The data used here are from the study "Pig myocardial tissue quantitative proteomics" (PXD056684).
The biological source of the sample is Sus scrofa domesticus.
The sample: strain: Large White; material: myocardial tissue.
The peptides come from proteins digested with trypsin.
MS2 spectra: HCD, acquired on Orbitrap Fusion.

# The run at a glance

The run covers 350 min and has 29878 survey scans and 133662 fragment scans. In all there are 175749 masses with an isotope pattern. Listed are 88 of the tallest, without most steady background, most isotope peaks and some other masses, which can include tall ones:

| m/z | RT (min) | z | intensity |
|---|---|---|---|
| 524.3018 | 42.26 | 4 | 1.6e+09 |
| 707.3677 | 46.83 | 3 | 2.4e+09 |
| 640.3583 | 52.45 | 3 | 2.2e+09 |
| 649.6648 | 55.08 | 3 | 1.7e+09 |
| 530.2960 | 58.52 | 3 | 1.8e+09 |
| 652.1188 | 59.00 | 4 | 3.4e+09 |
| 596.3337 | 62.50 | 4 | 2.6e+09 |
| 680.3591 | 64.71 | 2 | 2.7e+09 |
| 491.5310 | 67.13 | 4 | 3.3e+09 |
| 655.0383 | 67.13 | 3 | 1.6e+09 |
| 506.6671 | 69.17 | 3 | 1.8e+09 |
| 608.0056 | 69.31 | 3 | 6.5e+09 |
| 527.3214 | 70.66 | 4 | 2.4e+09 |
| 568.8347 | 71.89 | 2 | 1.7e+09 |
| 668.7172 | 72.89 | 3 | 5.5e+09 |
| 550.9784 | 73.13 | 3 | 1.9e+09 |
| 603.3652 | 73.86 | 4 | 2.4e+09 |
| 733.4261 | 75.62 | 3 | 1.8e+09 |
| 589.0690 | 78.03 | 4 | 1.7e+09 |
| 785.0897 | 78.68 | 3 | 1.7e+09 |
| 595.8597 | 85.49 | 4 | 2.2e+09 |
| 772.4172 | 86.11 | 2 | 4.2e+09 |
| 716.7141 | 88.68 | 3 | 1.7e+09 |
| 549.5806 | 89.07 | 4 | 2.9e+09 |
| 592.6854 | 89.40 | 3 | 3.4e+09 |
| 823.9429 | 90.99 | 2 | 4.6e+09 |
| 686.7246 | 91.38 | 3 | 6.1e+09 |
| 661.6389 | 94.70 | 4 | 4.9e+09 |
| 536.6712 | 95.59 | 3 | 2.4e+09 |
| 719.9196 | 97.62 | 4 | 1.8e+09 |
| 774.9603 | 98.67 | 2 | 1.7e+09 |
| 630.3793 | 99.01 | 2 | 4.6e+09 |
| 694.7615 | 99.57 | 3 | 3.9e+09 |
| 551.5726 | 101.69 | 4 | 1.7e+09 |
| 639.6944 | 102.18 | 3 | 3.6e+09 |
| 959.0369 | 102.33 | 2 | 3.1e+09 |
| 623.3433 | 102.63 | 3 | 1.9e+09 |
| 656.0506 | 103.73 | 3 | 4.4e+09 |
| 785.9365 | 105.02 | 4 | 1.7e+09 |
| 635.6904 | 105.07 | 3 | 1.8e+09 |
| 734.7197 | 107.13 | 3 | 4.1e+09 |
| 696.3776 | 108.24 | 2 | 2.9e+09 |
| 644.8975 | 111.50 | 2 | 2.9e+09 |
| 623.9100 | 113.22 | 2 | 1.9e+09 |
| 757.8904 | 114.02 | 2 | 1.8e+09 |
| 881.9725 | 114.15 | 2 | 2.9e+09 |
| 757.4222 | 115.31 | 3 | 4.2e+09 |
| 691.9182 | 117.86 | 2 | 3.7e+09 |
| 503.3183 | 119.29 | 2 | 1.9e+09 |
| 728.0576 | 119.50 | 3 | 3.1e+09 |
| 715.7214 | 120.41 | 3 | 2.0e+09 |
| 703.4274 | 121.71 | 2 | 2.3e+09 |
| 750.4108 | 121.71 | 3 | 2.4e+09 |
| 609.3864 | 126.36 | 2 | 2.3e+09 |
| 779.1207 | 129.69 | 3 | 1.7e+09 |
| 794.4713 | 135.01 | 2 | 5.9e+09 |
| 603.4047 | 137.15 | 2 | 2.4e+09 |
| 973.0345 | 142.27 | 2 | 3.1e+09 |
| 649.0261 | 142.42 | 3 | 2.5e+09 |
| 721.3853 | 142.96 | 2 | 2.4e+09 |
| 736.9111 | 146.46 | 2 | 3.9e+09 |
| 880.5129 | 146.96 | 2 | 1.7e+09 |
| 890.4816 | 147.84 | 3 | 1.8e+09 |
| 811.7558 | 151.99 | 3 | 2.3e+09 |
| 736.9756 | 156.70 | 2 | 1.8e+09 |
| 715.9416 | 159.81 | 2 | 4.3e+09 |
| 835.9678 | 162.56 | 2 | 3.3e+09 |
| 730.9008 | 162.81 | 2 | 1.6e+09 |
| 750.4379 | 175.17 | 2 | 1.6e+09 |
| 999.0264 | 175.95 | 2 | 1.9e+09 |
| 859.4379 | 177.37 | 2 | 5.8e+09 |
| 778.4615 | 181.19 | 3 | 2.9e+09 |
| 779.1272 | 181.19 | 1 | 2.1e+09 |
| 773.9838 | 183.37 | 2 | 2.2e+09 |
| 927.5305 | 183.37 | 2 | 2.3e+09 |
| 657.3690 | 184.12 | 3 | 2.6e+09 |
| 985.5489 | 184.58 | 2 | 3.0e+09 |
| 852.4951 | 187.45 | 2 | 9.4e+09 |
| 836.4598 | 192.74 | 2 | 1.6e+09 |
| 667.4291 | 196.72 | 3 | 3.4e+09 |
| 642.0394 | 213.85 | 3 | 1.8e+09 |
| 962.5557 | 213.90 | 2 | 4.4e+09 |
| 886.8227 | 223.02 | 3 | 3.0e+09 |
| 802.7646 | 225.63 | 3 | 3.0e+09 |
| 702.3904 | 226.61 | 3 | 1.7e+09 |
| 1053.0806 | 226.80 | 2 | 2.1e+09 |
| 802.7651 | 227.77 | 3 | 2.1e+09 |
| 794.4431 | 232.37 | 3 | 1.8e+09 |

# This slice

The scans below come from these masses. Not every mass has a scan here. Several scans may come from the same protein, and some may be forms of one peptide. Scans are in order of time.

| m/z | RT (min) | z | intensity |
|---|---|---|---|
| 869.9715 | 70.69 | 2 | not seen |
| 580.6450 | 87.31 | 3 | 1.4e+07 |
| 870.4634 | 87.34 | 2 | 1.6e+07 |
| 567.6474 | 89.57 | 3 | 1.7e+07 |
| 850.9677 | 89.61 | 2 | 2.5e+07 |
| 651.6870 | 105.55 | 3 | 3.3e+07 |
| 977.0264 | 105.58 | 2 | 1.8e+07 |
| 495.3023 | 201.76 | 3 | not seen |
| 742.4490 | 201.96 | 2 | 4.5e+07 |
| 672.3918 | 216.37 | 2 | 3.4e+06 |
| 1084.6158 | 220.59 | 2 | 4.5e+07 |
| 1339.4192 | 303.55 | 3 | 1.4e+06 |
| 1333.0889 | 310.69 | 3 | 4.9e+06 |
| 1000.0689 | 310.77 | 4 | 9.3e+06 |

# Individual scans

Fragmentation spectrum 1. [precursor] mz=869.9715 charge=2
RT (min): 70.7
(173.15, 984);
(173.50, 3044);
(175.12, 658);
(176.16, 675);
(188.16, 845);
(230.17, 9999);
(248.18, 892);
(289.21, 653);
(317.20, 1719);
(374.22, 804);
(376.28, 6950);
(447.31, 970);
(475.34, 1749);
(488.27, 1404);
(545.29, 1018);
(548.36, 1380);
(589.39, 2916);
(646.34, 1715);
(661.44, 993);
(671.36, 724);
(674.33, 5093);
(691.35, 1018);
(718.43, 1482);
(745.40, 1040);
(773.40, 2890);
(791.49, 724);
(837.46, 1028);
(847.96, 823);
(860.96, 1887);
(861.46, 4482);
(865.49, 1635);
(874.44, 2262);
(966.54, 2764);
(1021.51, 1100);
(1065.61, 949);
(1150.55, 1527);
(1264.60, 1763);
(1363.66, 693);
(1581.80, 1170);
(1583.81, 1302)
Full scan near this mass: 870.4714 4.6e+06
Fragment annotation:
y(1) +K[TMT6plex]	376.28
y(2) +V	475.34
y(3) +N	589.39
y(4) +E	718.43
y(5) +F	865.49
y(6) +T	966.54
y(7) +V	1065.61
b(1) +[TMT6plex]-S	317.20
b(2) +G	374.22
b(3) +N	488.27
b(4) +G	545.29
b(5) +E	674.33
b(6) +V	773.40
b(7) +T	874.44
b(8) +F	1021.51
b(9) +E	1150.55
b(10) +N	1264.60
b(11) +V	1363.66
a(1)	289.21
a(5)	646.34
a(6)	745.40
parent-H2O²⁺	860.96
parent-NH3²⁺	861.46
intact tag	230.17
Interpretation: [TMT6plex]-SGNGEVTFENVK[TMT6plex] 99%

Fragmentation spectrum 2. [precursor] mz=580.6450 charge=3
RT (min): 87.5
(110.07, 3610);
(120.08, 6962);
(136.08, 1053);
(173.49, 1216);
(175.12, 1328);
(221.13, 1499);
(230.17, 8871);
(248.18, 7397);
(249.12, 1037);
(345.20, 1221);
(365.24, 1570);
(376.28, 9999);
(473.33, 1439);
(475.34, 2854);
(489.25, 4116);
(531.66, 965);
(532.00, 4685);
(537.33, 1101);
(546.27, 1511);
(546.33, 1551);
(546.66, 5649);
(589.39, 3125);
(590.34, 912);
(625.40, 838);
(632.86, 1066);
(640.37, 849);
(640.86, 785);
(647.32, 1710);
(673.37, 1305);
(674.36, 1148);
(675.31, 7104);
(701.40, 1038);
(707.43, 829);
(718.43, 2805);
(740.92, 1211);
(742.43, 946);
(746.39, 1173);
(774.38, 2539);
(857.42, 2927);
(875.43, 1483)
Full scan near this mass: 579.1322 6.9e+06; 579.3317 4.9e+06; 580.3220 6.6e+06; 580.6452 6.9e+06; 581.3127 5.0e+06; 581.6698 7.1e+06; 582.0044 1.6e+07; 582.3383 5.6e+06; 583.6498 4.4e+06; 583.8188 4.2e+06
Relative to scan 1, this peptide measures about 0.98 Da heavier. Recurring here: that scan's y(1), y(2), y(3) and y(4). Shifted by that mass: that scan's b(3) to 489.25, b(4) to 546.27, b(5) to 675.31, b(6) to 774.38, b(7) to 875.43.
Fragment annotation:
y(1) +K[TMT6plex]	376.28
y(2) +V	475.34
y(3) +N	589.39
y(4) +E	718.43
b(3) +[TMT6plex]-SGN[Deamidated]	489.25
b(4) +G	546.27
b(5) +E	675.31
b(6) +V	774.38
b(7) +T	875.43
y(4)-NH3	701.40
b(7)-H2O	857.42
a(5)	647.32
a(6)	746.39
internal TF-CO	221.13
internal TF	249.12
imm(F)	120.08
intact tag	230.17
Interpretation: [TMT6plex]-SGN[Deamidated]GEVTFENVK[TMT6plex] 95%

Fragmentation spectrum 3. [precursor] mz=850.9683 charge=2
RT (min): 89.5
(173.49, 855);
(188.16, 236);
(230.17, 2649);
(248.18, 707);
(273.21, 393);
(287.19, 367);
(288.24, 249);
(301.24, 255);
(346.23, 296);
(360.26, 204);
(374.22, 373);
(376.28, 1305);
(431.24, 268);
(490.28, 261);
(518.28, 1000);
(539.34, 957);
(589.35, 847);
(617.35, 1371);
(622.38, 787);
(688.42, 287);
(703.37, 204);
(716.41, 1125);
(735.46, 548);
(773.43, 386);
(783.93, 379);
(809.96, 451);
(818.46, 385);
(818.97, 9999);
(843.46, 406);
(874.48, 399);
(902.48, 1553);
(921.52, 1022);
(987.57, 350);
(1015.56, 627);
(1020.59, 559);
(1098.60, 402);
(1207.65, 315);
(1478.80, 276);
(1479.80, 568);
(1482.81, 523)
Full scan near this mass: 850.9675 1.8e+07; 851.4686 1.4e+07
Fragment annotation:
y(1) +K[TMT6plex]	376.28
y(2) +Y	539.34
b(1) +[TMT6plex]-G	287.19
b(2) +S	374.22
b(3) +G	431.24
b(4) +S	518.28
b(5) +V	617.35
b(6) +V	716.41
b(7) +G	773.43
b(8) +E	902.48
b(9) +L	1015.56
y(3)-CH4SO	622.38
y(4)-CH4SO	735.46
y(6)-CH4SO	921.52
y(7)-CH4SO	1020.59
b(10)-CH4SO	1098.60
a(2)	346.23
a(4)	490.28
a(5)	589.35
a(6)	688.42
a(8)	874.48
a(9)	987.57
parent-CH4SO²⁺	818.97
intact tag	230.17
Interpretation: [TMT6plex]-GSGSVVGELM[Oxidation]YK[TMT6plex] 99%

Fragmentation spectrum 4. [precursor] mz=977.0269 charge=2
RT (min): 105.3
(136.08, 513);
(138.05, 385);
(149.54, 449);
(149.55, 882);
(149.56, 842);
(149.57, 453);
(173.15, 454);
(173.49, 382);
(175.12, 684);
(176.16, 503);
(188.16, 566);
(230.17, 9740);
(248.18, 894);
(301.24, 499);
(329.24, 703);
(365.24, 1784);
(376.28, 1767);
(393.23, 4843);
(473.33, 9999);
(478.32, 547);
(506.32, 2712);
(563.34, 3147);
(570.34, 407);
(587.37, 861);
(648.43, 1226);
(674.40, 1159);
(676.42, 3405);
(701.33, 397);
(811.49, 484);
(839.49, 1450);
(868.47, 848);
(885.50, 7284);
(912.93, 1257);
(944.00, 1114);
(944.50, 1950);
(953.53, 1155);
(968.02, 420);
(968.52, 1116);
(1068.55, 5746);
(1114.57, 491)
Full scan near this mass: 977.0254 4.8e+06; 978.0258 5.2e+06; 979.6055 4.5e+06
Fragment annotation:
y(1) +K[TMT6plex]	376.28
y(2) +P	473.33
y(3) +N	587.37
y(4) +S	674.40
y(6) +PN	885.50
y(8) +ND	1114.57
b(1) +[TMT6plex]-Y	393.23
b(2) +L	506.32
b(3) +G	563.34
b(4) +L	676.42
b(5) +Y	839.49
b(6) +N	953.53
b(7) +D	1068.55
y(3)-NH3	570.34
y(6)-NH3	868.47
a(1)	365.24
a(2)	478.32
a(4)	648.43
a(5)	811.49
parent-H2O²⁺	968.02
parent-NH3²⁺	968.52
imm(Y)	136.08
intact tag	230.17
Interpretation: [TMT6plex]-YLGLYNDPNSNPK[TMT6plex] 99%

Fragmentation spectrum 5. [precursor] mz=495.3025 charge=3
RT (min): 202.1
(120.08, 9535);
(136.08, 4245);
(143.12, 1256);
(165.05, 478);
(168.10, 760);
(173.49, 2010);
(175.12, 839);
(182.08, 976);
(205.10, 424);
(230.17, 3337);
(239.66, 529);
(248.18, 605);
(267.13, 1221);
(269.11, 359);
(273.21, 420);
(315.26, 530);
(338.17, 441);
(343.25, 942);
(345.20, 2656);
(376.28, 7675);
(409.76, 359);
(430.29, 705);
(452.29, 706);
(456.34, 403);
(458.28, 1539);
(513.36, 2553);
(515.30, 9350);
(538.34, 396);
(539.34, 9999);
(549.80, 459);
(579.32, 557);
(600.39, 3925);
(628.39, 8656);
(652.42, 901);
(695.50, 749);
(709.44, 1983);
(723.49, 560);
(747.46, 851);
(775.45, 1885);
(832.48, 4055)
Fragment annotation:
y(1) +K[TMT6plex]	376.28
y(2) +Y	539.34
y(3) +L	652.42
y(4) +G	709.44
b(1) +[TMT6plex]-D	345.20
b(2) +L	458.28
b(3) +G	515.30
b(4) +L	628.39
b(5) +F	775.45
b(6) +G	832.48
a(2)	430.29
a(4)	600.39
a(5)	747.46
internal FG	205.10
imm(F)	120.08
imm(Y)	136.08
intact tag	230.17
Interpretation: [TMT6plex]-DLGLFGLYK[TMT6plex] 99%

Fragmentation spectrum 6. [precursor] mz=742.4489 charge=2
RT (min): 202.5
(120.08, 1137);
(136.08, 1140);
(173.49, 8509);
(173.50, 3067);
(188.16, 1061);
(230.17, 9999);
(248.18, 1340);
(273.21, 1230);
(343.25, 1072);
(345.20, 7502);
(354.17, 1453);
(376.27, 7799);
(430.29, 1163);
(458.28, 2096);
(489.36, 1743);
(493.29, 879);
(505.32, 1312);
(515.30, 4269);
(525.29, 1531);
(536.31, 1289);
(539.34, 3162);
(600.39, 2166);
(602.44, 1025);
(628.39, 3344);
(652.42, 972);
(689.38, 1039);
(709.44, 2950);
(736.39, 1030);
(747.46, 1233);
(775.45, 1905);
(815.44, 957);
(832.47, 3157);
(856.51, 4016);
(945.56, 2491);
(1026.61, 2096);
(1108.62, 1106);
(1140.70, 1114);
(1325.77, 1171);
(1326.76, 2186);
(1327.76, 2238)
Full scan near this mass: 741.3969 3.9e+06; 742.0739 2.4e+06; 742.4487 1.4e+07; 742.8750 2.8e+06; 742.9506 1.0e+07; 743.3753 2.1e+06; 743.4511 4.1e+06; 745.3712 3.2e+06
Same neutral mass as scan 5, in a different charge state and at about the same time. The peaks in common include scan 5's b(3), b(4), b(5), b(6), y(1), y(2), y(3) and y(4).
Fragment annotation:
y(1) +K[TMT6plex]	376.27
y(2) +Y	539.34
y(3) +L	652.42
y(4) +G	709.44
y(5) +F	856.51
y(7) +GL	1026.61
b(1) +[TMT6plex]-D	345.20
b(2) +L	458.28
b(3) +G	515.30
b(4) +L	628.39
b(5) +F	775.45
b(6) +G	832.47
b(7) +L	945.56
b(8) +Y	1108.62
a(2)	430.29
a(4)	600.39
a(5)	747.46
imm(F)	120.08
imm(Y)	136.08
intact tag	230.17
Interpretation: [TMT6plex]-DLGLFGLYK[TMT6plex] 99%

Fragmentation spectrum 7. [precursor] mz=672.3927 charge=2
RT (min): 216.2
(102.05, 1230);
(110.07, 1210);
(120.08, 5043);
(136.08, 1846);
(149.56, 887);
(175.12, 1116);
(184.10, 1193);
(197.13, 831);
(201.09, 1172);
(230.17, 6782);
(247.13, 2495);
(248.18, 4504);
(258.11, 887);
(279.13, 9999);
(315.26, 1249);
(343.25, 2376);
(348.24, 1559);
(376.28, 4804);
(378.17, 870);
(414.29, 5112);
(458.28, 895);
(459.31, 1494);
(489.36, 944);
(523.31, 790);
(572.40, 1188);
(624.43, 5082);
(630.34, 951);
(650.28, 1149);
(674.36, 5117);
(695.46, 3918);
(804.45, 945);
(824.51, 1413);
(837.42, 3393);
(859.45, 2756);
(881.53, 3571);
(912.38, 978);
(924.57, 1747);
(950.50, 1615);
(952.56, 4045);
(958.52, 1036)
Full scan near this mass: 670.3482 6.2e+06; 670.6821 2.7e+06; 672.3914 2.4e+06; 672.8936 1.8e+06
Fragment annotation:
y(2) +PY	279.13
b(1) +[TMT6plex]-I	343.25
b(2) +A	414.29
b(4) +PL	624.43
b(5) +A	695.46
b(6) +E	824.51
b(7) +G	881.53
b(8) +A	952.56
a(1)	315.26
a(8)	924.57
internal AEG	258.11
imm(E)	102.05
imm(Y)	136.08
intact tag	230.17
Interpretation: [TMT6plex]-IAPLAEGALPY 99%

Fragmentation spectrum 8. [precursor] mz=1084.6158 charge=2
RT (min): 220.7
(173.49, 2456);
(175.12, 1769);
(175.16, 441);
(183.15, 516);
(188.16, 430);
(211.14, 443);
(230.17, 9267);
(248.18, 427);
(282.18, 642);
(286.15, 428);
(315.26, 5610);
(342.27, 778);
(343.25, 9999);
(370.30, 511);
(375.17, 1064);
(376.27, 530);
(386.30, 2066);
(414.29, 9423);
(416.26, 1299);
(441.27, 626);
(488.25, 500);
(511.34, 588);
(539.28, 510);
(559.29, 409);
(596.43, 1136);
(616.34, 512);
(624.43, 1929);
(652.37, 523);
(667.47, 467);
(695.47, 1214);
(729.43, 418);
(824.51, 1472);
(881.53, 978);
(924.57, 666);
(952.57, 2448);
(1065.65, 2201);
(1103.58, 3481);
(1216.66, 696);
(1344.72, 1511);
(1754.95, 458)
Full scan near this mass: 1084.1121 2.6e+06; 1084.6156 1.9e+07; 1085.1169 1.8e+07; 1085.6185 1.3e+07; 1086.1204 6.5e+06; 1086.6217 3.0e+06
Relative to scan 7, this peptide measures about 824.45 Da heavier. The peaks in common include that scan's b(1), b(2), b(4), b(5), b(6), b(7) and b(8). Moved by the same mass: that scan's y(2) to 1103.58 (y(9) here).
Fragment annotation:
y(1) +R	175.12
y(3) +LQ	416.26
y(5) +AE	616.34
y(6) +L	729.43
y(9) +PYN	1103.58
y(10) +L	1216.66
y(12) +GA	1344.72
y(16)	1754.95
b(1) +[TMT6plex]-I	343.25
b(2) +A	414.29
b(3) +P	511.34
b(4) +L	624.43
b(5) +A	695.47
b(6) +E	824.51
b(7) +G	881.53
b(8) +A	952.57
b(9) +L	1065.65
y(2)-NH3	286.15
a(1)	315.26
a(2)	386.30
a(4)	596.43
a(5)	667.47
a(8)	924.57
internal PL-CO	183.15
internal PL	211.14
internal APL	282.18
internal PYN	375.17
internal LPYN	488.25
internal PLAEGA	539.28
internal PYNLA	559.29
intact tag	230.17
Interpretation: [TMT6plex]-IAPLAEGALPYNLAELQR 99%

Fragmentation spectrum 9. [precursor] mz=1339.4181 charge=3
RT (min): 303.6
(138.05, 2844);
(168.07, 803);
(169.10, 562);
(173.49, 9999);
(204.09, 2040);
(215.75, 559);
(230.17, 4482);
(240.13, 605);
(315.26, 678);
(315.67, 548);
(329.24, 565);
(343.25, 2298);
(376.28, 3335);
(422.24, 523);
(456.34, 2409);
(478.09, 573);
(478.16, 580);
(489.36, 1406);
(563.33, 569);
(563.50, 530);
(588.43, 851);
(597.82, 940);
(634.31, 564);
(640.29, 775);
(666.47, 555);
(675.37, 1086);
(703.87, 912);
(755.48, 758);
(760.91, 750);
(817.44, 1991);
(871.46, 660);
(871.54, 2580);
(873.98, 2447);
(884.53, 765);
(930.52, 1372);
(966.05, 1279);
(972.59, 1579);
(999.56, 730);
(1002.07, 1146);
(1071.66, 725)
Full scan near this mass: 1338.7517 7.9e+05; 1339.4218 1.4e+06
Fragment annotation:
y(1) +K[TMT6plex]	376.28
y(2) +I	489.36
y(3) +V	588.43
y(6) +PAD	871.54
y(7) +T	972.59
y(8) +V	1071.66
b(1) +[TMT6plex]-L	343.25
b(2) +L	456.34
b(5) +LAD	755.48
b(6) +E	884.53
b(7) +N[Deamidated]	999.56
b(11)²⁺	675.37
b(12)²⁺ +G	703.87
b(14)²⁺ +LN	817.44
b(15)²⁺ +L	873.98
b(16)²⁺ +L	930.52
b(17)²⁺ +A	966.05
a(1)	315.26
internal PA	169.10
internal PAA	240.13
intact tag	230.17
Interpretation: [TMT6plex]-LLLADEN[Deamidated]GHVGGLNLLAAGAM[Oxidation]AGVPAASLVTPADVIK[TMT6plex] selected as M+2 90%

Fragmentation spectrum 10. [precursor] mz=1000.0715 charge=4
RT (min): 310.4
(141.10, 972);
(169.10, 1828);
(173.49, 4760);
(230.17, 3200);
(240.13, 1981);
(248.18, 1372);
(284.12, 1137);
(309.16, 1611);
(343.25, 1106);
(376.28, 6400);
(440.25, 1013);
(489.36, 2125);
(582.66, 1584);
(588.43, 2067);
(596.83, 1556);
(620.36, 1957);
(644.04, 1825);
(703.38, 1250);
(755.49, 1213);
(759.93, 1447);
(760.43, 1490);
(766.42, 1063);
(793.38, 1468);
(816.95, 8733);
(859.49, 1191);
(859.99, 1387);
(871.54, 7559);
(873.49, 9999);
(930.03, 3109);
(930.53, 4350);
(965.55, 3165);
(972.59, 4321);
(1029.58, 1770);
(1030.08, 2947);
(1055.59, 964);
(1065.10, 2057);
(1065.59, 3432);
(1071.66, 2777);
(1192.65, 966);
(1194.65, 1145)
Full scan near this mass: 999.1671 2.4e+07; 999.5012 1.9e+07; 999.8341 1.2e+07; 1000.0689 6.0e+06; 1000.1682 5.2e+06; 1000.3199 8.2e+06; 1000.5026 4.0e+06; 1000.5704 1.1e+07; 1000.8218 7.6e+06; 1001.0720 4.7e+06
Fragment annotation:
y(1) +K[TMT6plex]	376.28
y(2) +I	489.36
y(3) +V	588.43
y(6) +PAD	871.54
y(7) +T	972.59
y(8) +V	1071.66
b(1) +[TMT6plex]-L	343.25
b(5)	755.49
b(8) +ENG	1055.59
b(9) +H	1192.65
b(9)²⁺	596.83
b(12)²⁺ +VGG	703.38
b(13)²⁺ +L	759.93
b(14)²⁺ +N	816.95
b(15)²⁺ +L	873.49
b(16)²⁺ +L	930.03
b(17)²⁺ +A	965.55
b(19)²⁺ +AG	1029.58
b(20)²⁺ +A	1065.10
b(23)²⁺ +MAG	1194.65
internal PA-CO	141.10
internal PA	169.10
internal PAA	240.13
internal PAD	284.12
internal PAASL	440.25
intact tag	230.17
b(13)²⁺ 13C	760.43
b(16)²⁺ 13C	930.53
b(19)²⁺ 13C	1030.08
b(20)²⁺ 13C	1065.59
Interpretation: [TMT6plex]-LLLADENGHVGGLNLLAAGAMAGVPAASLVTPADVIK[TMT6plex] 99%

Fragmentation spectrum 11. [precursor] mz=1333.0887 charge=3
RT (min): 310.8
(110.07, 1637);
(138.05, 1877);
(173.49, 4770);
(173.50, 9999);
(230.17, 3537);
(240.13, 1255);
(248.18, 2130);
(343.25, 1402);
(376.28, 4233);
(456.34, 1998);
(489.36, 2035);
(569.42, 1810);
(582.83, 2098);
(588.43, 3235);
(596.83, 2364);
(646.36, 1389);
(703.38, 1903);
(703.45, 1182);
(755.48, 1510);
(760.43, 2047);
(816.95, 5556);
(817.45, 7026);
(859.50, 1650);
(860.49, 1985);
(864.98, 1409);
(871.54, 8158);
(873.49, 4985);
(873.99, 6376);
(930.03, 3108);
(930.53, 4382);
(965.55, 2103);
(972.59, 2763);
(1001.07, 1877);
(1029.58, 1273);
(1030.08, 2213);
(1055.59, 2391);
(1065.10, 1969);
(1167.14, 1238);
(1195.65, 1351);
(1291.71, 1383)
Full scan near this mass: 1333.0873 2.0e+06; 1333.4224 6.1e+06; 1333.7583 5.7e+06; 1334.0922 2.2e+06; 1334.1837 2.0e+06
Same neutral mass as scan 10, at another charge and at about the same time. The peaks in common include scan 10's b(17)²⁺, b(19)²⁺, b(20)²⁺, y(1), y(2), y(3), y(6) and y(7).
Fragment annotation:
y(1) +K[TMT6plex]	376.28
y(2) +I	489.36
y(3) +V	588.43
y(4) +D	703.45
y(6) +PA	871.54
y(7) +T	972.59
b(1) +[TMT6plex]-L	343.25
b(2) +L	456.34
b(3) +L	569.42
b(5) +AD	755.48
b(8) +ENG	1055.59
b(9)²⁺ +H	596.83
b(10) +V	1291.71
b(10)²⁺	646.36
b(12)²⁺ +GG	703.38
b(14)²⁺ +LN	816.95
b(15)²⁺ +L	873.49
b(16)²⁺ +L	930.03
b(17)²⁺ +A	965.55
b(18)²⁺ +A	1001.07
b(19)²⁺ +G	1029.58
b(20)²⁺ +A	1065.10
b(15)-NH3²⁺	864.98
internal PAA	240.13
imm(H)	110.07
intact tag	230.17
b(14)²⁺ 13C	817.45
b(15)²⁺ 13C	873.99
b(16)²⁺ 13C	930.53
b(19)²⁺ 13C	1030.08
Interpretation: [TMT6plex]-LLLADENGHVGGLNLLAAGAMAGVPAASLVTPADVIK[TMT6plex] 99%

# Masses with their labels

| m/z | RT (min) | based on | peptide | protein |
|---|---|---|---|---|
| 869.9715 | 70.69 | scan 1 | [TMT6plex]-SGNGEVTFENVK[TMT6plex] | SLC25A12 |
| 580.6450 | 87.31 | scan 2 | [TMT6plex]-SGN[Deamidated]GEVTFENVK[TMT6plex] | SLC25A12 |
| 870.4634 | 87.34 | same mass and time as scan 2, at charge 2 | [TMT6plex]-SGN[Deamidated]GEVTFENVK[TMT6plex] | SLC25A12 |
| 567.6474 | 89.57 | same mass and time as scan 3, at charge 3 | [TMT6plex]-GSGSVVGELM[Oxidation]YK[TMT6plex] | SLC25A12 |
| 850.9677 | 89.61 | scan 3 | [TMT6plex]-GSGSVVGELM[Oxidation]YK[TMT6plex] | SLC25A12 |
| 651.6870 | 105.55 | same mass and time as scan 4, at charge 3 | [TMT6plex]-YLGLYNDPNSNPK[TMT6plex] | SLC25A12 |
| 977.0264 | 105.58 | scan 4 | [TMT6plex]-YLGLYNDPNSNPK[TMT6plex] | SLC25A12 |
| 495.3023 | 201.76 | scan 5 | [TMT6plex]-DLGLFGLYK[TMT6plex] | SLC25A12 |
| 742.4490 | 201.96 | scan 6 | [TMT6plex]-DLGLFGLYK[TMT6plex] | SLC25A12 |
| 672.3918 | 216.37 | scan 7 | [TMT6plex]-IAPLAEGALPY | SLC25A12 |
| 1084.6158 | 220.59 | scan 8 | [TMT6plex]-IAPLAEGALPYNLAELQR | SLC25A12 |
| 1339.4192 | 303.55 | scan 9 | [TMT6plex]-LLLADEN[Deamidated]GHVGGLNLLAAGAM[Oxidation]AGVPAASLVTPADVIK[TMT6plex] selected as M+2 | SLC25A12 |
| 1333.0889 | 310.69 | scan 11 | [TMT6plex]-LLLADENGHVGGLNLLAAGAMAGVPAASLVTPADVIK[TMT6plex] | SLC25A12 |
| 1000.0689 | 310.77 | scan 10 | [TMT6plex]-LLLADENGHVGGLNLLAAGAMAGVPAASLVTPADVIK[TMT6plex] | SLC25A12 |

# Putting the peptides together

- Scans 1, 2, 3, 4, 5, 6, 7, 8, 9, 10 and 11: 7 peptides of Solute carrier family 25 member 12 (SLC25A12, A0A8D1PGY1). These scans cover residues 85-97, 143-154, 334-351, 401-412, 516-524 and 549-585 of its 719 residues.